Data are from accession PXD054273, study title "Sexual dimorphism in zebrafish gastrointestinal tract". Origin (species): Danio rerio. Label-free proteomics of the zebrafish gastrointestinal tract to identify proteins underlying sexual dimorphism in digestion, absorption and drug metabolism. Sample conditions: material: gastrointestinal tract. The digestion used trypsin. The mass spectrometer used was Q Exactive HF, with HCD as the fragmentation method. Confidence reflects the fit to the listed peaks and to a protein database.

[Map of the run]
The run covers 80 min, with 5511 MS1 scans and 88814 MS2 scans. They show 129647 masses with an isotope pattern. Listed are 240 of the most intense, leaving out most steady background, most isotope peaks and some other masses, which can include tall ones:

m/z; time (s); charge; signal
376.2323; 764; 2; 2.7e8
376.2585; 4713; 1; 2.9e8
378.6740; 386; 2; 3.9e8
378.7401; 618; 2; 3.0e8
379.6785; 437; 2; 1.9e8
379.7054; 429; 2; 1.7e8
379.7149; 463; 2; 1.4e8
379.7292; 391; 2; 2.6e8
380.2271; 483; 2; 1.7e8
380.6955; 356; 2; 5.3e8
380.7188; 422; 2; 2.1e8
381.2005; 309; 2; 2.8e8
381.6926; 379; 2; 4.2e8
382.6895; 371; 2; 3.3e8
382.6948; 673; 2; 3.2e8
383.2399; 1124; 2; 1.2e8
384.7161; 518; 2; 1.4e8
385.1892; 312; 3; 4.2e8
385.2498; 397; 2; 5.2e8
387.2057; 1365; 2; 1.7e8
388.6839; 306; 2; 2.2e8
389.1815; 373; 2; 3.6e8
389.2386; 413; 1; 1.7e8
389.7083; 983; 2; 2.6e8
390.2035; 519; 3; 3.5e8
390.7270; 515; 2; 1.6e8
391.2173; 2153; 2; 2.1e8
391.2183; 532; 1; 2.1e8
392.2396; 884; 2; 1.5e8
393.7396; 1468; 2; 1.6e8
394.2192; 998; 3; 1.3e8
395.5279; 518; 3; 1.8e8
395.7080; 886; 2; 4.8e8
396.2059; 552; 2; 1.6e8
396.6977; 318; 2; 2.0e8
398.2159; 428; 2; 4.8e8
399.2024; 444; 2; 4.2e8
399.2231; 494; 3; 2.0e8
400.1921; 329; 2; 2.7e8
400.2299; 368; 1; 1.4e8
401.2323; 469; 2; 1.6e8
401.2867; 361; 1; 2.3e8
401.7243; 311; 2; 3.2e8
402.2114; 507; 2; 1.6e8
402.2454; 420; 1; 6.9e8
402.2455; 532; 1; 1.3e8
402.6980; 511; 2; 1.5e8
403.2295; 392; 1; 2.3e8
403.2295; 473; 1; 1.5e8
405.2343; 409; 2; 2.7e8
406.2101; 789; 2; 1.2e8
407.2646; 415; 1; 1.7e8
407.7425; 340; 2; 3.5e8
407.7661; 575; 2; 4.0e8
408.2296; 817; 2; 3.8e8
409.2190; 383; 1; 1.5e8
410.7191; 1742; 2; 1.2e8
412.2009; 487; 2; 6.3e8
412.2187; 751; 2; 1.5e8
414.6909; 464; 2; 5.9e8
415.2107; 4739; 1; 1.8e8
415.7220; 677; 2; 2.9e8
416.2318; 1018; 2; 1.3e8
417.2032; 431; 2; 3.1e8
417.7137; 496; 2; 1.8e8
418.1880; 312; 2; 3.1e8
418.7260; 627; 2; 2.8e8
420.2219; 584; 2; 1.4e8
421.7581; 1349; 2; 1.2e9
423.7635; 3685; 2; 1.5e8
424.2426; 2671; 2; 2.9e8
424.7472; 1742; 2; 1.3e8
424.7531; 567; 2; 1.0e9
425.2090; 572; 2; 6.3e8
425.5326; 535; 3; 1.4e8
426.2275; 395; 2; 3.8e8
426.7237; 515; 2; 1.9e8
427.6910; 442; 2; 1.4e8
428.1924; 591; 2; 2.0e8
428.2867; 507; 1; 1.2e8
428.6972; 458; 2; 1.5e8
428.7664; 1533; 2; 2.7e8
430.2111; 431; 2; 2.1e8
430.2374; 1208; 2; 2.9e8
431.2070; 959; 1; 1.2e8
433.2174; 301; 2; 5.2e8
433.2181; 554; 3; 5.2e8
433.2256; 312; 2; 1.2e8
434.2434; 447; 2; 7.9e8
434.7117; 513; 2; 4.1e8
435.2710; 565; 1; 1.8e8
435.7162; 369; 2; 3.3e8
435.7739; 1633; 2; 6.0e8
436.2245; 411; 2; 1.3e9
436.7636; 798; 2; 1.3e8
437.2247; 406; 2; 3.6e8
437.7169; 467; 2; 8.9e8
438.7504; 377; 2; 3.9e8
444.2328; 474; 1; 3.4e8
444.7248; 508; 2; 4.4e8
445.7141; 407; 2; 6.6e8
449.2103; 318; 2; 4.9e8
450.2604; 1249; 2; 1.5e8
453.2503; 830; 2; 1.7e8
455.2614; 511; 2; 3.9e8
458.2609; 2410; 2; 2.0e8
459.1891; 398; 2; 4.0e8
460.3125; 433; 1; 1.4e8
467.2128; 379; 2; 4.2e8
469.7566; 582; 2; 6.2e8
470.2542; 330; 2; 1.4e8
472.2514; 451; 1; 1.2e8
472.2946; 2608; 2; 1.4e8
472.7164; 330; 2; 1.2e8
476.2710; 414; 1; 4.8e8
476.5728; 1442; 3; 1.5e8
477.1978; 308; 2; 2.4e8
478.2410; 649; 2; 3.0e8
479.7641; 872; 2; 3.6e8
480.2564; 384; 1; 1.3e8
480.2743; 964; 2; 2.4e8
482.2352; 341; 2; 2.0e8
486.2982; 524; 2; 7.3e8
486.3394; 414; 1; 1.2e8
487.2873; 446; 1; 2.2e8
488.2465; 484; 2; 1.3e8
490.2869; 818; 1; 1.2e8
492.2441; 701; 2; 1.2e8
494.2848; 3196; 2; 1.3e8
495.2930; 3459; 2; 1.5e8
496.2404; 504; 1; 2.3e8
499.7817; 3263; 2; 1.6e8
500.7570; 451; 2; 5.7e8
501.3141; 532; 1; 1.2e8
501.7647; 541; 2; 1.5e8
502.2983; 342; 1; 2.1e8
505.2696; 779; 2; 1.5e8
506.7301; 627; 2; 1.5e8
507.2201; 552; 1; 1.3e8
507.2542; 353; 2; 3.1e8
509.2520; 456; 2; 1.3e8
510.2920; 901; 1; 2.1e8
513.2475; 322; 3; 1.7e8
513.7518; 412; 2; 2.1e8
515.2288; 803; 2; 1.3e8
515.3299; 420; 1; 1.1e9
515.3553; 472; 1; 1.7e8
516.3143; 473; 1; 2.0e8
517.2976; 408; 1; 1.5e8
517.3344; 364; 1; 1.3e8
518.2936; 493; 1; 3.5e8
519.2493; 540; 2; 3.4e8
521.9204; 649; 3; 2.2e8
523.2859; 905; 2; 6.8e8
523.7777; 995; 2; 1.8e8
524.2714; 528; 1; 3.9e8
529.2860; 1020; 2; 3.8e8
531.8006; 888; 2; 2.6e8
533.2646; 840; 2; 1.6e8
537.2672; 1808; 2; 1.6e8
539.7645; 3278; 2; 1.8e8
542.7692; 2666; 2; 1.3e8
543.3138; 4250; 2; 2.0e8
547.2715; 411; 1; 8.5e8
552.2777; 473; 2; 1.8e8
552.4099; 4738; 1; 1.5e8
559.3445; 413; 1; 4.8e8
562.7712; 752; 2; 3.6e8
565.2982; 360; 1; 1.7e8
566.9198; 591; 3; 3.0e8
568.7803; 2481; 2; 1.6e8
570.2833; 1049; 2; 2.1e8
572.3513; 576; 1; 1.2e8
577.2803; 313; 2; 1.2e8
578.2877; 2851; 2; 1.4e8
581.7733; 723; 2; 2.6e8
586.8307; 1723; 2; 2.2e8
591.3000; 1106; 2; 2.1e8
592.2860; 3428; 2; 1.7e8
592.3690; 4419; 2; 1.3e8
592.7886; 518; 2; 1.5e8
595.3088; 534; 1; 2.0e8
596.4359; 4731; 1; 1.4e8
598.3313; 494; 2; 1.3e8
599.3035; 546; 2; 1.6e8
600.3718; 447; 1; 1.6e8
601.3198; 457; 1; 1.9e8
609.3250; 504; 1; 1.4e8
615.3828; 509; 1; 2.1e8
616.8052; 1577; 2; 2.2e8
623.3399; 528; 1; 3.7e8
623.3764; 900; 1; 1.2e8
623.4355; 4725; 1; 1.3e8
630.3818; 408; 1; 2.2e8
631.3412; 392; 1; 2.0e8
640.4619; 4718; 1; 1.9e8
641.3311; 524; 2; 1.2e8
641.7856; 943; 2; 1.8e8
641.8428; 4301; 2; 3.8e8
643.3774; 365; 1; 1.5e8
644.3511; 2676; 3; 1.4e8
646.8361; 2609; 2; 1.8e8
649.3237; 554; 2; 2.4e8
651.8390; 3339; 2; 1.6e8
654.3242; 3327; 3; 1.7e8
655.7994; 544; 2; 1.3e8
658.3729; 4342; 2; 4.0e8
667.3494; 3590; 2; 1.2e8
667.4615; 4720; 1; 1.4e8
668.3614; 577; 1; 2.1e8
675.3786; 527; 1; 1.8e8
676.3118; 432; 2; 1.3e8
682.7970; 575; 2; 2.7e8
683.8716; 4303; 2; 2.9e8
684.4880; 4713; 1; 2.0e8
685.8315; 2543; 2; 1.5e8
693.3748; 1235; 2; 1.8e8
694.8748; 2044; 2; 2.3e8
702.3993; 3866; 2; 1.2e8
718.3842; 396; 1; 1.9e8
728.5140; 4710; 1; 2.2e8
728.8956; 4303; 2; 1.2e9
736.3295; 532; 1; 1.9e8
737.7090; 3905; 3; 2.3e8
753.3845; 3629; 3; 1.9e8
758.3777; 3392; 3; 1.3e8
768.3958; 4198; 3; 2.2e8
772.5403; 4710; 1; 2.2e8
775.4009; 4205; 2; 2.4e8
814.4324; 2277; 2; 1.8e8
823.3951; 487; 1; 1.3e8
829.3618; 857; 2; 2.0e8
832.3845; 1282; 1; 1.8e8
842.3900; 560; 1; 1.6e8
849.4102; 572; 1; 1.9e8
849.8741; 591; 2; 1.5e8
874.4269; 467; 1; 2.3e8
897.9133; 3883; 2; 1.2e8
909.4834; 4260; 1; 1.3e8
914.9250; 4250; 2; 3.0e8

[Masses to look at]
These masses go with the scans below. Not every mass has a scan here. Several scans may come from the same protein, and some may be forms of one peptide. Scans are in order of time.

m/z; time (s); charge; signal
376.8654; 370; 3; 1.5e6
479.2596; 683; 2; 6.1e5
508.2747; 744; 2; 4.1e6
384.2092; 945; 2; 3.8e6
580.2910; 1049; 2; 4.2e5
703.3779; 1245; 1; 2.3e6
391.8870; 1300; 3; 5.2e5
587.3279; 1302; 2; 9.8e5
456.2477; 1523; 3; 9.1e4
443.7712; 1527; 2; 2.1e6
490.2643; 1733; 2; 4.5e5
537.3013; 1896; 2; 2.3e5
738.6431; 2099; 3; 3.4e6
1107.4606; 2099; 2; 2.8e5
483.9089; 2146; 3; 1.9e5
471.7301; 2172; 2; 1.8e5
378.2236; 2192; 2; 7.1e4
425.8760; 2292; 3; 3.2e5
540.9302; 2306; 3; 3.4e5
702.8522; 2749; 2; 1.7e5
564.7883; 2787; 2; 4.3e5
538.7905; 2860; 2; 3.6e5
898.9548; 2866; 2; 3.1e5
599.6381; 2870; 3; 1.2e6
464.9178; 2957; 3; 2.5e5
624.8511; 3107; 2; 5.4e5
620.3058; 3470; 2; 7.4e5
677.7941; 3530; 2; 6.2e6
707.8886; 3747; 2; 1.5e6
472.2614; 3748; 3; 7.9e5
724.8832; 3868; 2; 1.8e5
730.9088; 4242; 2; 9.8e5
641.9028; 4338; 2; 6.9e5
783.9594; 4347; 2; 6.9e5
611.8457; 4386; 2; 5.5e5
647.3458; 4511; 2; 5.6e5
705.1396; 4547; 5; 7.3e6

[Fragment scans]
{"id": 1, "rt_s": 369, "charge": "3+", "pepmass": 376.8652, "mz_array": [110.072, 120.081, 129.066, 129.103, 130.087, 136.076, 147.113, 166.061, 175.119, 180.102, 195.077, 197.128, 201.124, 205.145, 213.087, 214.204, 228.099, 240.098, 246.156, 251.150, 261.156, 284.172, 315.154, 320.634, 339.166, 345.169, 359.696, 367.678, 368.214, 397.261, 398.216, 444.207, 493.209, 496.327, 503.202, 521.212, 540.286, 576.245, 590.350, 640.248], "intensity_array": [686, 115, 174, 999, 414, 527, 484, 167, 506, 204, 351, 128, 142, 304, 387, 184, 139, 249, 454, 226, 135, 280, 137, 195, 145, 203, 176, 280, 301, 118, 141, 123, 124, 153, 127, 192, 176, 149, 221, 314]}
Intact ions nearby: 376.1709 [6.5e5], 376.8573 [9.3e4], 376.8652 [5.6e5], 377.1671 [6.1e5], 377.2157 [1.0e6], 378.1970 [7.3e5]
Ions assigned: [(147.113, "y1 +K"), (261.156, "y2 +N"), (398.216, "y3 +H"), (444.207, "y7^2"), (129.103, "y1-H2O"), (130.087, "y1-NH3"), (110.072, "H immonium")]
Likeliest peptide: KLC[+57.0215]ETVHNK
ID confidence: 98%

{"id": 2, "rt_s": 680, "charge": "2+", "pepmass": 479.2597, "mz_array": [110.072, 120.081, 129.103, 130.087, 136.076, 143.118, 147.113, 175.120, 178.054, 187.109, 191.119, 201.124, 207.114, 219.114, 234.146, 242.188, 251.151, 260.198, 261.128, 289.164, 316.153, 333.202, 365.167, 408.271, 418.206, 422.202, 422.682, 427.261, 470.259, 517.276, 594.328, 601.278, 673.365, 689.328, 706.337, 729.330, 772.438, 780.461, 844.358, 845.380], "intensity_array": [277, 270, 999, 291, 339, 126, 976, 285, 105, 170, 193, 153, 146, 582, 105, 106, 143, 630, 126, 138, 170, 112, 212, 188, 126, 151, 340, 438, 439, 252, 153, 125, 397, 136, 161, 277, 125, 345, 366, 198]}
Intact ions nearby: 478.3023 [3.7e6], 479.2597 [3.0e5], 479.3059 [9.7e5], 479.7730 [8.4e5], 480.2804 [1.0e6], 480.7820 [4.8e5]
Ions assigned: [(175.120, "y1 +R"), (289.164, "y2 +N"), (418.206, "y3 +E"), (517.276, "y4 +V"), (673.365, "y6 +GV"), (772.438, "y7 +V"), (470.259, "parent-H2O^2")]
Likeliest peptide: QGVGVVENR
ID confidence: 99%

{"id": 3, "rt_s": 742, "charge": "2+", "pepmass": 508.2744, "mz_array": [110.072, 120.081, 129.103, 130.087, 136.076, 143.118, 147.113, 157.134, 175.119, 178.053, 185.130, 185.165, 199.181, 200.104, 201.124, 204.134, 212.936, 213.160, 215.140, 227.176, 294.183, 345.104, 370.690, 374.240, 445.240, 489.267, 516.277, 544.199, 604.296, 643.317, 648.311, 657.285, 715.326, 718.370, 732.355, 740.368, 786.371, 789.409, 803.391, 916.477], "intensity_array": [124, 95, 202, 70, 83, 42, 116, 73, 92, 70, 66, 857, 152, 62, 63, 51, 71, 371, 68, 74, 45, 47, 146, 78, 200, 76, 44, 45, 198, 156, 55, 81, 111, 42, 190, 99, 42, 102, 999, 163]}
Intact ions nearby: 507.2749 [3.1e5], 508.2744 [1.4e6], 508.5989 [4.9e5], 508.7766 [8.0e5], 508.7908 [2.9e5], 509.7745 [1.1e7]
Ions assigned: [(147.113, "y1 +K"), (374.240, "y3 +NI"), (489.267, "y4 +D"), (604.296, "y5 +D"), (732.355, "y6 +Q"), (803.391, "y7 +A"), (916.477, "y8 +L"), (213.160, "b2 +VL"), (129.103, "y1-H2O"), (130.087, "y1-NH3"), (715.326, "y6-NH3"), (786.371, "y7-NH3"), (185.165, "a2"), (157.134, "internal-LA-CO"), (185.130, "internal-LA"), (200.104, "internal-AQ"), (345.104, "internal-DDN")]
Likeliest peptide: VLAQDDNIK
ID confidence: 99%

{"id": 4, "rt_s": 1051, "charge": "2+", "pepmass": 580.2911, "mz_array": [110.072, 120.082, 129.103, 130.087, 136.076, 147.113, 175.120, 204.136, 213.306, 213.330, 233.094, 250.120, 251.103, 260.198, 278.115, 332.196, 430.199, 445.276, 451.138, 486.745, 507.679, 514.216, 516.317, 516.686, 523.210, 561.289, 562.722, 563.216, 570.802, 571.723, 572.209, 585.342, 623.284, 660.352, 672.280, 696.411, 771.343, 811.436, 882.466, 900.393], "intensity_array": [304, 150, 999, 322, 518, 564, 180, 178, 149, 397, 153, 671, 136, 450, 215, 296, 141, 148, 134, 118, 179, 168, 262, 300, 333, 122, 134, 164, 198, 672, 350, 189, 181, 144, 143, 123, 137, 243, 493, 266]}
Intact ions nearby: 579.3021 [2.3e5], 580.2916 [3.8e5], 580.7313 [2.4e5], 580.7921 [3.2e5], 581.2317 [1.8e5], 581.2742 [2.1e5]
Ions assigned: [(147.113, "y1 +K"), (260.198, "y2 +L"), (696.411, "y6"), (811.436, "y7 +D"), (882.466, "y8 +A"), (278.115, "b2 +NY"), (672.280, "b6"), (771.343, "b7 +V"), (900.393, "b8 +E"), (129.103, "y1-H2O"), (130.087, "y1-NH3"), (250.120, "a2"), (110.072, "H immonium"), (136.076, "Y immonium")]
Likeliest peptide: NYADHAVELK
ID confidence: 99%

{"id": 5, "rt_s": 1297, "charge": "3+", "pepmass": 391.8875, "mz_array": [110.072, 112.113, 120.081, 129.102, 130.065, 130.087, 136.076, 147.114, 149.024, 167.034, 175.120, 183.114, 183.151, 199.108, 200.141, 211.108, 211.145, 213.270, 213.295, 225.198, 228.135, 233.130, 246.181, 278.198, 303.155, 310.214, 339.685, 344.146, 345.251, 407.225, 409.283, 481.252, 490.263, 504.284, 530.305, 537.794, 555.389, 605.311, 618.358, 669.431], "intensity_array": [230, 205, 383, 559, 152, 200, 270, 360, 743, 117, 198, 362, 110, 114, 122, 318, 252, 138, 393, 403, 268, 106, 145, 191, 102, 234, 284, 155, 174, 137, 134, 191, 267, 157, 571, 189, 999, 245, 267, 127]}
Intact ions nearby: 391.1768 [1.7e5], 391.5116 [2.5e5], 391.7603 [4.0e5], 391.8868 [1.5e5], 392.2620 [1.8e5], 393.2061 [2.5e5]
Ions assigned: [(175.120, "y1 +R"), (490.263, "y4 +ESV"), (618.358, "y5 +K"), (481.252, "y8^2 +DDI"), (537.794, "y9^2 +L"), (407.225, "b7^2")]
Likeliest peptide: VLDDIKESVR
ID confidence: 90%

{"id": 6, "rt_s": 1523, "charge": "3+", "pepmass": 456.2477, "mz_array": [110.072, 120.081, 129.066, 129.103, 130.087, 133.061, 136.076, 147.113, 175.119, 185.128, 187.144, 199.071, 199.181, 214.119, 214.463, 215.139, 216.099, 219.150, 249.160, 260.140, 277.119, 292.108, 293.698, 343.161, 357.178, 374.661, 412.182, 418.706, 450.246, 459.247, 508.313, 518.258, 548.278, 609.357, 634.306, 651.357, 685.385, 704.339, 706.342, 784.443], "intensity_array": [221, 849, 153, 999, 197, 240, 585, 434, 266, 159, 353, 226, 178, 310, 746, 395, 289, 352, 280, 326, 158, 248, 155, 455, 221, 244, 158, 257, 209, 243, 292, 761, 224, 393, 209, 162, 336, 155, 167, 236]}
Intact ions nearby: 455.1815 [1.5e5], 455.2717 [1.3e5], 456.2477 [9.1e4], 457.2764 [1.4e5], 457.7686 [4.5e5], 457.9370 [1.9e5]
Ions assigned: none
Likeliest peptide: unidentified

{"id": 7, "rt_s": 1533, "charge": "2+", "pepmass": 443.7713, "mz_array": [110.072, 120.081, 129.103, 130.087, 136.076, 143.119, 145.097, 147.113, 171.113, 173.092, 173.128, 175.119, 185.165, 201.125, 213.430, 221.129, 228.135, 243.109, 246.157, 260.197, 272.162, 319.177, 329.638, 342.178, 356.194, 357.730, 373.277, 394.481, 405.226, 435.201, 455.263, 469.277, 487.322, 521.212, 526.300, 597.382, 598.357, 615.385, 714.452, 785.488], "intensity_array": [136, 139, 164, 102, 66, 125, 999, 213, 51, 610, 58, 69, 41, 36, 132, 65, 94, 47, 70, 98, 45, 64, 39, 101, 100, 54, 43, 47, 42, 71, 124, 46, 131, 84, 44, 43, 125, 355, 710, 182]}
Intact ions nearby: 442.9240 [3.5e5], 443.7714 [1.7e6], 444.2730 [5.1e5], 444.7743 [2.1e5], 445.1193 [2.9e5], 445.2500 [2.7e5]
Ions assigned: [(147.113, "y1 +K"), (260.197, "y2 +I"), (373.277, "y3 +L"), (487.322, "y4 +N"), (615.385, "y5 +Q"), (714.452, "y6 +V"), (357.730, "y6^2"), (785.488, "y7 +A"), (173.092, "b2 +TA"), (272.162, "b3 +V"), (129.103, "y1-H2O"), (130.087, "y1-NH3"), (598.357, "y5-NH3"), (145.097, "a2"), (143.119, "internal-AV-CO"), (171.113, "internal-AV"), (228.135, "internal-VQ"), (243.109, "internal-QN"), (342.178, "internal-VQN"), (356.194, "internal-QNL"), (455.263, "internal-VQNL"), (469.277, "internal-QNLI")]
Likeliest peptide: TAVQNLIK
ID confidence: 99%

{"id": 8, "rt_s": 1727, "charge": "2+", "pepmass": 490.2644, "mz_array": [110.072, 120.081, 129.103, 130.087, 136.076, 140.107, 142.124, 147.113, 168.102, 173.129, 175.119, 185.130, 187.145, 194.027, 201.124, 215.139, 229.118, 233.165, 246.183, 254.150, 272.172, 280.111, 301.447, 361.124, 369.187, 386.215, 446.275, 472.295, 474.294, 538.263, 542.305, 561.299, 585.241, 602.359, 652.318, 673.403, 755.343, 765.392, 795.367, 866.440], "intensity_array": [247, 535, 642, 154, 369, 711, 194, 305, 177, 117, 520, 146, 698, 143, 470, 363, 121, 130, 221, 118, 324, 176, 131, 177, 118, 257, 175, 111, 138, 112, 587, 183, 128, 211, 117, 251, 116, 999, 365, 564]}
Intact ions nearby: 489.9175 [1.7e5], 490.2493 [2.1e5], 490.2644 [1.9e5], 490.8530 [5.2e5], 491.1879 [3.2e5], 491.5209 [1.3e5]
Ions assigned: [(175.119, "y1 +R"), (446.275, "y4 +TVA"), (561.299, "y5 +D"), (765.392, "y7 +GF"), (866.440, "y8 +T"), (215.139, "b2 +IT"), (254.150, "b3-H2O"), (187.145, "a2"), (120.081, "F immonium")]
Likeliest peptide: ITGFDTVAR
ID confidence: 90%

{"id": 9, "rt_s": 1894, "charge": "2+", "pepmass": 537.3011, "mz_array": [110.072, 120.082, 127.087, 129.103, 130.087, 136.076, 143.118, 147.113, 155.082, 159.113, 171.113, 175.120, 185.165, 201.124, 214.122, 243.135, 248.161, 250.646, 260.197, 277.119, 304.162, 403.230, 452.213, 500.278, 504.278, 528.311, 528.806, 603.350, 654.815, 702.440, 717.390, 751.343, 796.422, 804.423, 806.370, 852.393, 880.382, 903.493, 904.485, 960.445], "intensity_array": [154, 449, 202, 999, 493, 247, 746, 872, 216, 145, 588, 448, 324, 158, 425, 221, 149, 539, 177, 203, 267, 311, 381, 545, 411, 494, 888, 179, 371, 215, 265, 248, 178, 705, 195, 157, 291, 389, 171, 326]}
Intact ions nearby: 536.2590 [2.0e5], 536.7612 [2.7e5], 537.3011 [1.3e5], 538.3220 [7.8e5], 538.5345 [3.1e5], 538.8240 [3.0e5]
Ions assigned: [(175.120, "y1 +R"), (403.230, "y3 +EV"), (504.278, "y4 +T"), (603.350, "y5 +V"), (717.390, "y6 +N"), (804.423, "y7 +S"), (903.493, "y8 +V"), (171.113, "b2 +GI"), (500.278, "y9-NH3^2"), (143.118, "a2")]
Likeliest peptide: GIVSNVTEVR
ID confidence: 99%

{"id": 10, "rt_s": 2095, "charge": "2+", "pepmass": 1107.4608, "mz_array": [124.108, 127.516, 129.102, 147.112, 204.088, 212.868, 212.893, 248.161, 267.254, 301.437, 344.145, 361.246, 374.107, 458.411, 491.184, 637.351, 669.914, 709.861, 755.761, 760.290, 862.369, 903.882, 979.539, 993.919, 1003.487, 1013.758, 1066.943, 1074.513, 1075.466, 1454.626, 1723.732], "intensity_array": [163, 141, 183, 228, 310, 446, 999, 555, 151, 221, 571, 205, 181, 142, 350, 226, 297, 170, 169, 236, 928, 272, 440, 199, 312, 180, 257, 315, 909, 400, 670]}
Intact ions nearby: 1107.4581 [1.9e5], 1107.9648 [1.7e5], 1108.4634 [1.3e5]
Ions assigned: [(147.112, "y1 +K"), (248.161, "y2 +T"), (361.246, "y3 +I"), (637.351, "y5 +EF"), (1003.487, "y8 +HND"), (1074.513, "y9 +A"), (1454.626, "y12 +C[+57.0215]GY"), (1723.732, "y15 +PGD"), (862.369, "y15^2"), (344.145, "b3 +VED"), (491.184, "b4 +M[+15.9949]"), (760.290, "b7 +PGD"), (129.102, "y1-H2O")]
Likeliest peptide: VEDM[+15.9949]PGDC[+57.0215]GYAHNDEFITK
ID confidence: 99%

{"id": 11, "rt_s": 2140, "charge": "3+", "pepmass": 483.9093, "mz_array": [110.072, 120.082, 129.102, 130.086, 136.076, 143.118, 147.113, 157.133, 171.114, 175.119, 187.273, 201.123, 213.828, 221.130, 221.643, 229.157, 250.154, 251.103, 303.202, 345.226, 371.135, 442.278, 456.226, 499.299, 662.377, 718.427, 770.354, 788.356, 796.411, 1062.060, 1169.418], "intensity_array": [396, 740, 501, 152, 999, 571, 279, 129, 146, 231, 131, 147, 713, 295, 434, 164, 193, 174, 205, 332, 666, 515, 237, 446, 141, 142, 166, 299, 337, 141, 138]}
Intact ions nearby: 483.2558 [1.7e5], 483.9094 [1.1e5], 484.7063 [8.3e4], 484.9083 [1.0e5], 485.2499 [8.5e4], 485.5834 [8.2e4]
Ions assigned: [(175.119, "y1 +R"), (345.226, "y3 +GL"), (442.278, "y4 +P"), (221.643, "y4^2"), (499.299, "y5 +G"), (250.154, "y5^2"), (788.356, "b7"), (770.354, "b7-H2O"), (143.118, "internal-GL-CO"), (171.114, "internal-GL"), (110.072, "H immonium"), (120.082, "F immonium"), (136.076, "Y immonium")]
Likeliest peptide: VSHTFTDYGPGLR
ID confidence: 90%

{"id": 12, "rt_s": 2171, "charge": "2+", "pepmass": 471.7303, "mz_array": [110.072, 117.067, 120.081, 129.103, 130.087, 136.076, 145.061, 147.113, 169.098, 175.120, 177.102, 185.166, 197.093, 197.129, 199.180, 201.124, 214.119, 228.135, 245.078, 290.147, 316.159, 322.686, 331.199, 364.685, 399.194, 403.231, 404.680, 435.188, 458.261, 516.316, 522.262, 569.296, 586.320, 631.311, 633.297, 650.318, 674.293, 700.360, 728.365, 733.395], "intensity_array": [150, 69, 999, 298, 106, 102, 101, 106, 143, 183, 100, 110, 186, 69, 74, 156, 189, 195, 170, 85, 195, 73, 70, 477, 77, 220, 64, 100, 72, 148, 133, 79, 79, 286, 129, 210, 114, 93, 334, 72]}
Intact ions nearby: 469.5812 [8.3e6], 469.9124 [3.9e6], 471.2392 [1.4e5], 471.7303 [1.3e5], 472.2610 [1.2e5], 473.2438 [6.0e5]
Ions assigned: [(175.120, "y1 +R"), (290.147, "y2 +D"), (403.231, "y3 +I"), (516.316, "y4 +I")]
Likeliest peptide: [-17.0265]-QADEIIDR
ID confidence: 75%
Other contenders: none of these, 25%

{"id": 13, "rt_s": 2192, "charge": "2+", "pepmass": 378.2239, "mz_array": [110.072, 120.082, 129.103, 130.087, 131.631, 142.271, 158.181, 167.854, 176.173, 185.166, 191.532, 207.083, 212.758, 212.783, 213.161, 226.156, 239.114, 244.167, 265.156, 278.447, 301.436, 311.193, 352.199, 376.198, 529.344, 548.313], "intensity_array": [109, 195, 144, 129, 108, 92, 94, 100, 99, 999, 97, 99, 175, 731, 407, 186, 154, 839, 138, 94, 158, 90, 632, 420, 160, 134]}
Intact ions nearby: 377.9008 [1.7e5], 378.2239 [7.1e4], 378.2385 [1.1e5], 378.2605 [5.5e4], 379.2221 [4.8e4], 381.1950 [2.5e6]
Ions assigned: none
Likeliest peptide: none found

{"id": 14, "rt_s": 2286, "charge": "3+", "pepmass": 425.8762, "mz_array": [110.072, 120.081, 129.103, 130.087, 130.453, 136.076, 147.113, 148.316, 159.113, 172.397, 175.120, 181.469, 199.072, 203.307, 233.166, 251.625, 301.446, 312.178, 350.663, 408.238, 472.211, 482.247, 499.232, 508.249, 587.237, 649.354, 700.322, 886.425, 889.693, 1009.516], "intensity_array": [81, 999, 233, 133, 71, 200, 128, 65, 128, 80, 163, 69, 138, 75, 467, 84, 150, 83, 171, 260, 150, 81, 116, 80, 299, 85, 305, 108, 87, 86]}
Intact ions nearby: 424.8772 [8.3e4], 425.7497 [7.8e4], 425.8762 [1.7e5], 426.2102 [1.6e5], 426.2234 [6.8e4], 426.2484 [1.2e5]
Ions assigned: [(175.120, "y1 +R"), (312.178, "y2 +H"), (472.211, "y3 +C[+57.0215]"), (587.237, "y4 +D"), (700.322, "y5 +L"), (350.663, "y5^2"), (886.425, "y7 +SV"), (499.232, "y8-H2O^2"), (233.166, "a2"), (110.072, "H immonium"), (120.081, "F immonium")]
Likeliest peptide: FIESVLDC[+57.0215]HR
ID confidence: 95%

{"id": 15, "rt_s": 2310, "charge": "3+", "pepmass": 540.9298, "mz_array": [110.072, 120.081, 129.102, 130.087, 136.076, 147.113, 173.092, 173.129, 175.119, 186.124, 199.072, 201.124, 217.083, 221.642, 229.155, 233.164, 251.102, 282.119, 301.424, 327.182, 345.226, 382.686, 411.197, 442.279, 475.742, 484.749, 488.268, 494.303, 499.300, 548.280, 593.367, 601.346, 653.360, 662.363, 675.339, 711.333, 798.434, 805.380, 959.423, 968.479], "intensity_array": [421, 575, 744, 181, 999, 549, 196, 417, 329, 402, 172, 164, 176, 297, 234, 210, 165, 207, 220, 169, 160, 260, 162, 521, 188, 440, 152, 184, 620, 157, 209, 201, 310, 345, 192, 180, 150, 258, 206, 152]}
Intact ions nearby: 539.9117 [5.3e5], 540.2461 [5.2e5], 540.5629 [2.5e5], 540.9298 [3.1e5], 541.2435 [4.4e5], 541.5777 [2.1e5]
Ions assigned: [(175.119, "y1 +R"), (345.226, "y3 +GL"), (442.279, "y4 +P"), (221.642, "y4^2"), (499.300, "y5 +G"), (662.363, "y6 +Y"), (959.423, "b8"), (186.124, "a2"), (199.072, "internal-TD-H2O"), (217.083, "internal-TD"), (282.119, "internal-SH[+57.0215]"), (110.072, "H immonium"), (120.081, "F immonium"), (136.076, "Y immonium")]
Likeliest peptide: NVSH[+57.0215]TFTDYGPGLR
ID confidence: 20%
Other contenders: NVSHTFTD[+57.0215]YGPGLR, 10%; [+57.0215]-NVSHTFTDYGPGLR, 5%; none of these, 65%
Same sequence; the site is what is uncertain.

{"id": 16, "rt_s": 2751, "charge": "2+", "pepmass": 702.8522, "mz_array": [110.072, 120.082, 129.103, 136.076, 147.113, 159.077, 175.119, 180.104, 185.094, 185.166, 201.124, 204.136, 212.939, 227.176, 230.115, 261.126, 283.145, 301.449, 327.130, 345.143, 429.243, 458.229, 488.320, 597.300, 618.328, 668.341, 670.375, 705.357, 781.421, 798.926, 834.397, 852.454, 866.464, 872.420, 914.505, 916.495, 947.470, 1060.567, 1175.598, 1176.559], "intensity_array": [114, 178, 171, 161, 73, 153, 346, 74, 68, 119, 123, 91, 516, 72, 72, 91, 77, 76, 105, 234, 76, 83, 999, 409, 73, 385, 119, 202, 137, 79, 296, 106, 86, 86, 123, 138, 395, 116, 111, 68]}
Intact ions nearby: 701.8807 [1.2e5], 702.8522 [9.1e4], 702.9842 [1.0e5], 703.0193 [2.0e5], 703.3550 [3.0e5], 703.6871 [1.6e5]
Ions assigned: [(175.119, "y1 +R"), (618.328, "y5"), (705.357, "y6 +S"), (834.397, "y7 +E"), (947.470, "y8 +L"), (1060.567, "y9 +I"), (1175.598, "y10 +D"), (159.077, "b2 +SA"), (230.115, "b3 +A"), (345.143, "b4 +D"), (458.229, "b5 +I"), (327.130, "b4-H2O")]
Likeliest peptide: SAADILESTQVDR
ID confidence: 99%

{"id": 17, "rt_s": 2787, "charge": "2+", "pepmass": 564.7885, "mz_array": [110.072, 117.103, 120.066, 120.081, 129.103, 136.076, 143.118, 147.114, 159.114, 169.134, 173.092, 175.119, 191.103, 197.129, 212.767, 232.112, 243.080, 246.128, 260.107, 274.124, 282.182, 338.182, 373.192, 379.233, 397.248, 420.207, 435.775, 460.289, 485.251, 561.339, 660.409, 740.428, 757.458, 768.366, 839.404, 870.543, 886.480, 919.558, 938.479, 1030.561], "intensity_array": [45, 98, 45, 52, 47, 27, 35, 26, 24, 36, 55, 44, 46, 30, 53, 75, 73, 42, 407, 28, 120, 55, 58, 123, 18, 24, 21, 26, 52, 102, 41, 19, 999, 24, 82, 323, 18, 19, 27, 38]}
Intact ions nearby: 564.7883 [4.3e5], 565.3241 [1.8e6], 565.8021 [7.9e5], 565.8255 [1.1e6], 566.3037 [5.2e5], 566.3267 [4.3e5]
Ions assigned: [(120.066, "y1 +T"), (191.103, "y2 +A"), (338.182, "b3 +SIH"), (485.251, "b4 +F"), (768.366, "b7 +PGE"), (839.404, "b8 +A"), (420.207, "b8^2"), (938.479, "b9 +V"), (173.092, "y2-H2O"), (110.072, "H immonium"), (120.081, "F immonium")]
Likeliest peptide: SIHFPGEAVAT
ID confidence: 90%

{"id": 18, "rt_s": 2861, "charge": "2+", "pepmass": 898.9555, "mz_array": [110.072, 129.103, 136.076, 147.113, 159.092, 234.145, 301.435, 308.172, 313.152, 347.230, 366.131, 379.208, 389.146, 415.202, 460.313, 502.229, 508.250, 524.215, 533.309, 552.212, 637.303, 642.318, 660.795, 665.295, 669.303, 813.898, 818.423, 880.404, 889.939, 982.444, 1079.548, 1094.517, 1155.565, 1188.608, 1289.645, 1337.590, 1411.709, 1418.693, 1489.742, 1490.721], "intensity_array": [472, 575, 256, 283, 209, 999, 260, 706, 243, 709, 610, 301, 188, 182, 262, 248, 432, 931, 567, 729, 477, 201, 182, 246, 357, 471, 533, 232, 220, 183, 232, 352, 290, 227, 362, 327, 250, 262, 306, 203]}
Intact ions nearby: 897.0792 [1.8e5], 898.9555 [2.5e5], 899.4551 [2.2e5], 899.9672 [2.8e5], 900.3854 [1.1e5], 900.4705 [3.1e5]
Ions assigned: [(147.113, "y1 +K"), (234.145, "y2 +S"), (347.230, "y3 +I"), (460.313, "y4 +I"), (1188.608, "y10"), (1289.645, "y11 +T"), (1418.693, "y12 +E"), (1489.742, "y13 +A"), (813.898, "y14^2 +H"), (308.172, "b3 +LGH"), (379.208, "b4 +A"), (508.250, "b5 +E"), (1094.517, "b10"), (1337.590, "b12 +QD"), (669.303, "b12^2"), (129.103, "y1-H2O"), (660.795, "b12-NH3^2"), (889.939, "parent-H2O^2"), (110.072, "H immonium")]
Likeliest peptide: LGHAETDEQLQDIISK
ID confidence: 99%

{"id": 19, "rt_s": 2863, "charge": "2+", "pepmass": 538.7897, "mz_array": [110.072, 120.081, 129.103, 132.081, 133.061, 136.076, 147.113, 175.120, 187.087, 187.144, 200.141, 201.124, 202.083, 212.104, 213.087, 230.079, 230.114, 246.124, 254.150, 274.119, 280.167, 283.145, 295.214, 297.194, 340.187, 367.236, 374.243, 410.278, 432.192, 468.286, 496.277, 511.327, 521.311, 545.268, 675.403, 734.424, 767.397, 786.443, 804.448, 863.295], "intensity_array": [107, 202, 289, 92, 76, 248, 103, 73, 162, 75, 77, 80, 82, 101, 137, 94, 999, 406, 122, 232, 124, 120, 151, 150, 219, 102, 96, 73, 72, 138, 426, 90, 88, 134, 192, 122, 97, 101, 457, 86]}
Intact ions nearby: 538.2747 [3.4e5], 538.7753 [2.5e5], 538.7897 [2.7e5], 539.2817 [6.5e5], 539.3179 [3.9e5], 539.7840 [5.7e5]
Ions assigned: [(147.113, "y1 +K"), (734.424, "y7"), (230.079, "b2 +ND"), (129.103, "y1-H2O"), (202.083, "a2"), (120.081, "F immonium")]
Likeliest peptide: NDLGFGIVNK
ID confidence: 60%
Other contenders: none of these, 40%

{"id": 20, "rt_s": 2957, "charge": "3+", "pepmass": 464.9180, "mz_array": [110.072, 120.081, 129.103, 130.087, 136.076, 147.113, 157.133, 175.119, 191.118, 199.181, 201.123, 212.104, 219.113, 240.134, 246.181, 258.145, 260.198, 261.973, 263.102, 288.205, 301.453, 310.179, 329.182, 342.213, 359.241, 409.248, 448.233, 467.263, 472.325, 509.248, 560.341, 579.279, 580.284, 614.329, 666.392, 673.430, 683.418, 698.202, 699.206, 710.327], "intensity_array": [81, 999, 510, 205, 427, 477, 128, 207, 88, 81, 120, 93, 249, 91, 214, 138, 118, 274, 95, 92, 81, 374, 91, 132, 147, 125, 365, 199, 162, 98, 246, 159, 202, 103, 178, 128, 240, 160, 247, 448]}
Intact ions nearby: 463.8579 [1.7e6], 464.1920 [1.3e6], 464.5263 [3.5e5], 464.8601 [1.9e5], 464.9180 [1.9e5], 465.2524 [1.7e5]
Ions assigned: [(175.119, "y1 +R"), (288.205, "y2 +I"), (359.241, "y3 +A"), (472.325, "y4 +L"), (683.418, "y6 +PN"), (342.213, "y6^2"), (448.233, "b3 +RYQ"), (710.327, "b5 +FD"), (666.392, "y6-NH3"), (509.248, "b8-NH3^2"), (212.104, "internal-PN"), (263.102, "internal-FD"), (120.081, "F immonium"), (136.076, "Y immonium")]
Likeliest peptide: RYQFDPNLAIR
ID confidence: 99%

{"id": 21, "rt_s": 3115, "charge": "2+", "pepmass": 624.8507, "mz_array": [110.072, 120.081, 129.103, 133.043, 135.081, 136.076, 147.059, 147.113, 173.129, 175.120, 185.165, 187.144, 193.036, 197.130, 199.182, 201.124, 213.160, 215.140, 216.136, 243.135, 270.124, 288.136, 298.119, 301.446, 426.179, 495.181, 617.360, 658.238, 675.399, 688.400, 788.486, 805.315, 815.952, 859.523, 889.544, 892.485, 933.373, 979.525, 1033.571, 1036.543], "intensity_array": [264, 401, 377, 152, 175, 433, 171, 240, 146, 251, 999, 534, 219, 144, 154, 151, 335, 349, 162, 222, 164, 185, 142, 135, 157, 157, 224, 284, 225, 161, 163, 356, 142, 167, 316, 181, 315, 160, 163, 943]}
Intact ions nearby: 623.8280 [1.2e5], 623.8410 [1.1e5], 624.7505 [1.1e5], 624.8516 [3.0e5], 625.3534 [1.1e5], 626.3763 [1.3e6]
Ions assigned: [(147.113, "y1 +K"), (617.360, "y7"), (688.400, "y8 +A"), (892.485, "y10 +GF"), (979.525, "y11 +S"), (1036.543, "y12 +G"), (213.160, "b2 +VI"), (129.103, "y1-H2O"), (216.136, "y2-H2O"), (185.165, "a2"), (120.081, "F immonium")]
Likeliest peptide: VIGSGFAGLAAASK
ID confidence: 90%

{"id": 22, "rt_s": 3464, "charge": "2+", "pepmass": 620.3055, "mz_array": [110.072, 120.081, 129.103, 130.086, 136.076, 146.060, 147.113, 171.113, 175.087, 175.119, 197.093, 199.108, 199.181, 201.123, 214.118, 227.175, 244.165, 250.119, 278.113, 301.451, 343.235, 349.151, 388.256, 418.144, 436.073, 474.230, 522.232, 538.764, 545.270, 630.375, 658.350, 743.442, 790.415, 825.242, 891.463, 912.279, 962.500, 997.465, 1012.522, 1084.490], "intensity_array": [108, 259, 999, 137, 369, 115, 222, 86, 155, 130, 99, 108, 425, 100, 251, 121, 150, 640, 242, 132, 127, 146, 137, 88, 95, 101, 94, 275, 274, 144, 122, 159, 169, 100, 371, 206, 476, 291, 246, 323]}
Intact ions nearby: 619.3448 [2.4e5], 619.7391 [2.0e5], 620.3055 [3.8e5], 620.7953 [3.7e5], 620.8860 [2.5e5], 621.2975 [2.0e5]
Ions assigned: [(147.113, "y1 +K"), (388.256, "y4 +GAL"), (790.415, "y7 +C[+57.0215]LE"), (891.463, "y8 +T"), (962.500, "y9 +A"), (278.113, "b2 +NY"), (349.151, "b3 +A"), (129.103, "y1-H2O"), (130.086, "y1-NH3"), (250.119, "a2"), (136.076, "Y immonium")]
Likeliest peptide: NYATC[+57.0215]LEGALK
ID confidence: 99%

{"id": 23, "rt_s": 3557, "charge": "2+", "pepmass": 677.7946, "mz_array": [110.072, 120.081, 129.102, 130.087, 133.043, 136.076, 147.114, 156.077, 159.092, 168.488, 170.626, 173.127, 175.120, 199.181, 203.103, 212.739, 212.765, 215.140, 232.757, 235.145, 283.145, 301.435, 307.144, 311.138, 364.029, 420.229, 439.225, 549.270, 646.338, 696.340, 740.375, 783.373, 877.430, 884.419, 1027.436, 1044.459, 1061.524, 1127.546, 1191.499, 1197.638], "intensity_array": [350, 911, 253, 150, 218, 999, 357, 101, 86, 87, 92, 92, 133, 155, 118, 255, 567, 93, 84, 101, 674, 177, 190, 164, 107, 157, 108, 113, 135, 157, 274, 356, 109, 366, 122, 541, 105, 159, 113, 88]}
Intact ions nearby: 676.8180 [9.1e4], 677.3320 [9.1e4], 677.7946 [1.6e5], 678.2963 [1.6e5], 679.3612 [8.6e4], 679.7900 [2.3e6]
Ions assigned: [(147.114, "y1 +K"), (307.144, "y2 +C[+57.0215]"), (420.229, "y3 +L"), (549.270, "y4 +Q[+0.9840]"), (696.340, "y5 +F"), (783.373, "y6 +S"), (884.419, "y7 +T"), (1044.459, "y8 +C[+57.0215]"), (311.138, "b2 +YF"), (129.102, "y1-H2O"), (130.087, "y1-NH3"), (1027.436, "y8-NH3"), (283.145, "a2"), (120.081, "F immonium"), (133.043, "C(cam) immonium"), (136.076, "Y immonium")]
Likeliest peptide: YFC[+57.0215]TSFQ[+0.9840]LC[+57.0215]K
ID confidence: 99%

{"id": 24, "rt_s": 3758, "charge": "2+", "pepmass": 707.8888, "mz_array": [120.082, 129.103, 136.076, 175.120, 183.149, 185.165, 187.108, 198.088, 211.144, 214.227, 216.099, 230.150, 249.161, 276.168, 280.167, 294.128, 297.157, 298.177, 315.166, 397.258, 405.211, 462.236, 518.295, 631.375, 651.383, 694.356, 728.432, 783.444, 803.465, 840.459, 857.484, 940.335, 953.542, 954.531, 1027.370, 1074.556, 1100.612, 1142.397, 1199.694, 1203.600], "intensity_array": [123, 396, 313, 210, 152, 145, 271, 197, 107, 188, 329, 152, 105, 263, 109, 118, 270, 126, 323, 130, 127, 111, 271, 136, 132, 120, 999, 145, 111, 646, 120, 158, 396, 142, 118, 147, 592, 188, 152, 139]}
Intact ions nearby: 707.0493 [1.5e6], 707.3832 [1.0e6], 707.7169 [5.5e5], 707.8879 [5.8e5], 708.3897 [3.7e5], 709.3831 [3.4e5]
Ions assigned: [(397.258, "y3 +HLK"), (783.444, "y7"), (840.459, "y8 +G"), (953.542, "y9 +L"), (1100.612, "y10 +F"), (1199.694, "y11 +V"), (216.099, "b2 +NT"), (315.166, "b3 +V"), (462.236, "b4 +F"), (129.103, "y1-H2O"), (198.088, "b2-H2O"), (297.157, "b3-H2O"), (120.082, "F immonium")]
Likeliest peptide: NTVFLGGLTDHLK
ID confidence: 99%

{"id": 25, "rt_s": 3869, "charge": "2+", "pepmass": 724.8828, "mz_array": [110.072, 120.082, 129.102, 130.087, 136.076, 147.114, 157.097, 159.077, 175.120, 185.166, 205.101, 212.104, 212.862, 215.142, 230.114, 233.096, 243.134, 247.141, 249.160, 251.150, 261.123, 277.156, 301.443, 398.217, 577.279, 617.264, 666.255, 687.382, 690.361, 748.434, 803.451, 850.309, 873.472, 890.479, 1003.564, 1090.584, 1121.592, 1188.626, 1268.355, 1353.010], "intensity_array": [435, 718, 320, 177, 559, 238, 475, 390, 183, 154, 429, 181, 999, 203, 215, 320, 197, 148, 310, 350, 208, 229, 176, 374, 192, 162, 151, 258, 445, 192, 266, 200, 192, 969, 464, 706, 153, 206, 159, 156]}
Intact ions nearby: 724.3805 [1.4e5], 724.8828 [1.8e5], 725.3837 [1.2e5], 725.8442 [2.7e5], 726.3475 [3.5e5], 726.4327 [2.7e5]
Ions assigned: [(175.120, "y1 +R"), (577.279, "y4 +ELC[+57.0215]"), (690.361, "y5 +L"), (803.451, "y6 +L"), (890.479, "y7 +S"), (1003.564, "y8 +I"), (159.077, "b2 +TG"), (230.114, "b3 +A"), (212.104, "b3-H2O")]
Likeliest peptide: TGAQSISLLELC[+57.0215]R with an M+1 precursor
ID confidence: 99%

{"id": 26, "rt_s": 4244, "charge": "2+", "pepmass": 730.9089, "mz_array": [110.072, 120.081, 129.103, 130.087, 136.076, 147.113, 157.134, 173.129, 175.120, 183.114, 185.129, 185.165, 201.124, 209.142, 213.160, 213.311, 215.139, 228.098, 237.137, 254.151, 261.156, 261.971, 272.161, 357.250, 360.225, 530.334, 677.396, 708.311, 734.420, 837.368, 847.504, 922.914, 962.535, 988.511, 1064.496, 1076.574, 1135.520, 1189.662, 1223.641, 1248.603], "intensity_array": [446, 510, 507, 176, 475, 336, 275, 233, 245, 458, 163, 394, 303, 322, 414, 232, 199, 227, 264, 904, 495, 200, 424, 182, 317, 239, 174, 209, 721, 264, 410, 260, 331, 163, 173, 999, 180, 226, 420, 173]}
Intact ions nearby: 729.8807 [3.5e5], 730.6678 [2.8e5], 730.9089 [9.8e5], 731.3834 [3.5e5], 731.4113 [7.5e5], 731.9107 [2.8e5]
Ions assigned: [(147.113, "y1 +K"), (261.156, "y2 +N"), (360.225, "y3 +V"), (530.334, "y5 +GI"), (677.396, "y6 +F"), (734.420, "y7 +G"), (847.504, "y8 +L"), (962.535, "y9 +D"), (1076.574, "y10 +N"), (1189.662, "y11 +I"), (201.124, "b2 +LS"), (272.161, "b3 +A"), (988.511, "b10"), (129.103, "y1-H2O"), (130.087, "y1-NH3"), (183.114, "b2-H2O"), (254.151, "b3-H2O"), (173.129, "a2"), (157.134, "internal-AI-CO"), (185.129, "internal-AI"), (185.165, "internal-IV-CO"), (213.160, "internal-IV"), (120.081, "F immonium")]
Likeliest peptide: LSAINDLGFGIVNK
ID confidence: 99%

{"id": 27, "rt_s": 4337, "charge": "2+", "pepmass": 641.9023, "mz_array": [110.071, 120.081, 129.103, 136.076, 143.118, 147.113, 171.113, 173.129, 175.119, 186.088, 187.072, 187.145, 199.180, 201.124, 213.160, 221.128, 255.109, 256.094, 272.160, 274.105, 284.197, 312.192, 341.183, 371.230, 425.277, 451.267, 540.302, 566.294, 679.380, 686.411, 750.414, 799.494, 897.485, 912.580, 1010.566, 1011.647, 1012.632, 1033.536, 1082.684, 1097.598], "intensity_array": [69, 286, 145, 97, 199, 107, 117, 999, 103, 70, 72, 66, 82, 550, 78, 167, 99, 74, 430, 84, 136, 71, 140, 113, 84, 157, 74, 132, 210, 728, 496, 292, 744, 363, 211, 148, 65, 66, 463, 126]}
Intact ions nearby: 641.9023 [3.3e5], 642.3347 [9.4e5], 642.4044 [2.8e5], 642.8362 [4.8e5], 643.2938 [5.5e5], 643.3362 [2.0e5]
Ions assigned: [(147.113, "y1 +K"), (686.411, "y6"), (799.494, "y7 +L"), (912.580, "y8 +L"), (1011.647, "y9 +V"), (1082.684, "y10 +A"), (201.124, "b2 +TV"), (272.160, "b3 +A"), (371.230, "b4 +V"), (129.103, "y1-H2O"), (173.129, "a2"), (143.118, "internal-VA-CO"), (171.113, "internal-VA"), (213.160, "internal-VL"), (284.197, "internal-AVL"), (312.192, "internal-LPT"), (425.277, "internal-LLPT"), (540.302, "internal-PTLLD")]
Likeliest peptide: TVAVLLPTLLDK
ID confidence: 99%

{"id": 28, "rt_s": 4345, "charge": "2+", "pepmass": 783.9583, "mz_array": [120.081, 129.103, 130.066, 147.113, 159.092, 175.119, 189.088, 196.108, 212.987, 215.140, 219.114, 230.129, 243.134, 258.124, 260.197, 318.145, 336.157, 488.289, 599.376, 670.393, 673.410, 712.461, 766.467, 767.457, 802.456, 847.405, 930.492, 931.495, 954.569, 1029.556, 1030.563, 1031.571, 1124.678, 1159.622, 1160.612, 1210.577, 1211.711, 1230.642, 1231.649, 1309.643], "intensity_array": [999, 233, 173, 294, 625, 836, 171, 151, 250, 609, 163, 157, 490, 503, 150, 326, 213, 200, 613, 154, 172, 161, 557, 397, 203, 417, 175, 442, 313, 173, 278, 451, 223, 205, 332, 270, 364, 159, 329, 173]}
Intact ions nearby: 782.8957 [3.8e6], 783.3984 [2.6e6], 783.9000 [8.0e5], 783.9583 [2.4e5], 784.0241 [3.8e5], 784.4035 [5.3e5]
Ions assigned: [(147.113, "y1 +K"), (260.197, "y2 +I"), (599.376, "y5 +PEL"), (712.461, "y6 +L"), (954.569, "y8 +NQ"), (1124.678, "y10 +GL"), (1211.711, "y11 +S"), (243.134, "b2 +EI"), (129.103, "y1-H2O"), (215.140, "a2")]
Likeliest peptide: EIISGLNQLPELIK
ID confidence: 99%

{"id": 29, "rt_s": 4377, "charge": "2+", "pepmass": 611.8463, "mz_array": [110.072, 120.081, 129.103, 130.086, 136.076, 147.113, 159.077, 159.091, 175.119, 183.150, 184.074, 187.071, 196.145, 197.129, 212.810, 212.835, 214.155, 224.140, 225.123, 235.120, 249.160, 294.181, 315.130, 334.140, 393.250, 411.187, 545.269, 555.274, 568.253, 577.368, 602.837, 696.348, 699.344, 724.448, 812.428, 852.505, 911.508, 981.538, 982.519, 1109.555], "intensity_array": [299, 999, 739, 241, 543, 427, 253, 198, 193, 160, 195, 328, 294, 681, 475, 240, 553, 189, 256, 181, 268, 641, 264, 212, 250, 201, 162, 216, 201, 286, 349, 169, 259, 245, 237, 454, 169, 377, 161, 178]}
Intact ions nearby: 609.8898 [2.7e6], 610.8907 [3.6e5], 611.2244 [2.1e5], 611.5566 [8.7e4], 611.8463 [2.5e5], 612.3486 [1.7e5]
Ions assigned: [(147.113, "y1 +K"), (294.181, "y2 +F"), (393.250, "y3 +V"), (577.368, "y5 +AL"), (724.448, "y6 +F"), (852.505, "y8 +GA"), (981.538, "y9 +E"), (129.103, "y1-H2O"), (130.086, "y1-NH3"), (224.140, "b2-H2O"), (225.123, "b2-NH3"), (411.187, "b4-NH3"), (699.344, "b7-H2O"), (812.428, "b8-H2O"), (911.508, "b9-H2O"), (214.155, "a2"), (602.837, "parent-H2O^2"), (159.077, "internal-EG-CO"), (187.071, "internal-EG"), (120.081, "F immonium")]
Likeliest peptide: QLEGAFALVFK
ID confidence: 99%

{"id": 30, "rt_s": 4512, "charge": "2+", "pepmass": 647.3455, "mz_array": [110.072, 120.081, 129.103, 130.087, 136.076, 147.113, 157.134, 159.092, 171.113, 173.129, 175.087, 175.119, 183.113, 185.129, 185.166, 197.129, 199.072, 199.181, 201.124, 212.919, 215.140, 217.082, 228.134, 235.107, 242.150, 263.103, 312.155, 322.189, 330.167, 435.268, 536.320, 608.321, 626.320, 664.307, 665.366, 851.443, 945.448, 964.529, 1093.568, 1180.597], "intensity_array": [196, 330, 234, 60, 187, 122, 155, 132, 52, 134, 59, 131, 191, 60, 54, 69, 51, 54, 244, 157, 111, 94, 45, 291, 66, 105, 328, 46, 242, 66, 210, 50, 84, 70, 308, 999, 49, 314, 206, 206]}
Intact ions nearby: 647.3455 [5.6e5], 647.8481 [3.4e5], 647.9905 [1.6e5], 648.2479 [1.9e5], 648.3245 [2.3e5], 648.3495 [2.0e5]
Ions assigned: [(175.119, "y1 +R"), (322.189, "y2 +F"), (435.268, "y3 +L"), (536.320, "y4 +T"), (665.366, "y5 +E"), (851.443, "y6 +W"), (964.529, "y7 +I"), (1093.568, "y8 +E"), (1180.597, "y9 +S"), (201.124, "b2 +LS"), (330.167, "b3 +E"), (183.113, "b2-H2O"), (312.155, "b3-H2O"), (173.129, "a2"), (197.129, "internal-TL-H2O"), (199.072, "internal-SE-H2O"), (215.140, "internal-TL"), (217.082, "internal-SE"), (120.081, "F immonium"), (159.092, "W immonium")]
Likeliest peptide: LSEIWETLFR
ID confidence: 99%

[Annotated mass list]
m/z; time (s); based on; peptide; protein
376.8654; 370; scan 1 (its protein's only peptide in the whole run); KLC[+57.0215]ETVHNK; waplb (rests on one peptide)
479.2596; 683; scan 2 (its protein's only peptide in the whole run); QGVGVVENR; si:ch211-119e14.1 (rests on one peptide)
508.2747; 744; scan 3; VLAQDDNIK; gfpt2
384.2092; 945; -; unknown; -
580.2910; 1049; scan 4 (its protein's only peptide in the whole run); NYADHAVELK; fahd1 (rests on one peptide)
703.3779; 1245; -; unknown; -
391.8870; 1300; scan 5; VLDDIKESVR; ecpas
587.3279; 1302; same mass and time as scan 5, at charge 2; VLDDIKESVR; ecpas
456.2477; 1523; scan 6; unknown; -
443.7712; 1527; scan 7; TAVQNLIK; ecpas
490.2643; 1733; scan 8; ITGFDTVAR; fi17d03
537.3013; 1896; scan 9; GIVSNVTEVR; ecpas
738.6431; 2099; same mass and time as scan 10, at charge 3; VEDM[+15.9949]PGDC[+57.0215]GYAHNDEFITK; fbxo2
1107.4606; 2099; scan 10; VEDM[+15.9949]PGDC[+57.0215]GYAHNDEFITK; fbxo2
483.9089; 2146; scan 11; VSHTFTDYGPGLR; fbxo2
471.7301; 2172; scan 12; [-17.0265]-QADEIIDR (uncertain); ecpas, if the peptide is right
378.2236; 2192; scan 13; unknown; -
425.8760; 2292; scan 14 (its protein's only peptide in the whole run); FIESVLDC[+57.0215]HR; taf5 (rests on one peptide)
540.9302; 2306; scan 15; NVSH[+57.0215]TFTDYGPGLR (only a guess); fbxo2, if the peptide is right
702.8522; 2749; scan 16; SAADILESTQVDR; ecpas
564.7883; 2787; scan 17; SIHFPGEAVAT; gfpt2
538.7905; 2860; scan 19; NDLGFGIVNK (uncertain); fi17d03, if the peptide is right
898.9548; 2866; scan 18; LGHAETDEQLQDIISK; ecpas
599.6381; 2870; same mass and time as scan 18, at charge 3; LGHAETDEQLQDIISK; ecpas
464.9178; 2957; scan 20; RYQFDPNLAIR; ecpas
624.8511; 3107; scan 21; VIGSGFAGLAAASK; fi17d03
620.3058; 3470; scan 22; NYATC[+57.0215]LEGALK; gfpt2
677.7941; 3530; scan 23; YFC[+57.0215]TSFQ[+0.9840]LC[+57.0215]K; fbxo2
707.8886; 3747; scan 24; NTVFLGGLTDHLK; gfpt2
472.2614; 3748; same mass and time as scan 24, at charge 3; NTVFLGGLTDHLK; gfpt2
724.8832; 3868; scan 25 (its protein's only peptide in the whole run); TGAQSISLLELC[+57.0215]R with an M+1 precursor; rad21a (rests on one peptide)
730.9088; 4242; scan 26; LSAINDLGFGIVNK; fi17d03
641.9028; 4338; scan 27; TVAVLLPTLLDK; ecpas
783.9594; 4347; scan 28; EIISGLNQLPELIK; gfpt2
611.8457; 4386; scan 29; QLEGAFALVFK; gfpt2
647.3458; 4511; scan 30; LSEIWETLFR; ecpas
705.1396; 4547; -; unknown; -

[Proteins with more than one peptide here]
- Scans 3, 17, 22, 24, 28 and 29: 6 peptides of glutamine--fructose-6-phosphate transaminase (isomerizing) (gfpt2, Q3S343). These scans cover residues 176-197, 349-361, 505-518, 520-528 and 548-558 of its 681 residues.
- Scans 5, 7, 9, 16, 18, 20, 27 and 30: 8 peptides of Ecm29 proteasome adaptor and scaffold (ecpas, B8A5L1). These scans cover residues 17-32, 722-729, 1113-1123, 1186-1205, 1233-1254 and 1631-1643 of its 1867 residues. Scan 12 may belong here too.
- Scans 8, 21 and 26: 3 peptides of Uncharacterized protein isoform X1 (fi17d03, A0A8M2BG04). These scans cover residues 41-54, 324-337 and 385-393 of its 524 residues. Scan 19 may belong here too.
- Scans 10, 11 and 23: 3 peptides of F-box only protein 2 (fbxo2, B0BLX4). These scans cover residues 30-58 and 134-146 of its 177 residues. Scan 15 may belong here too.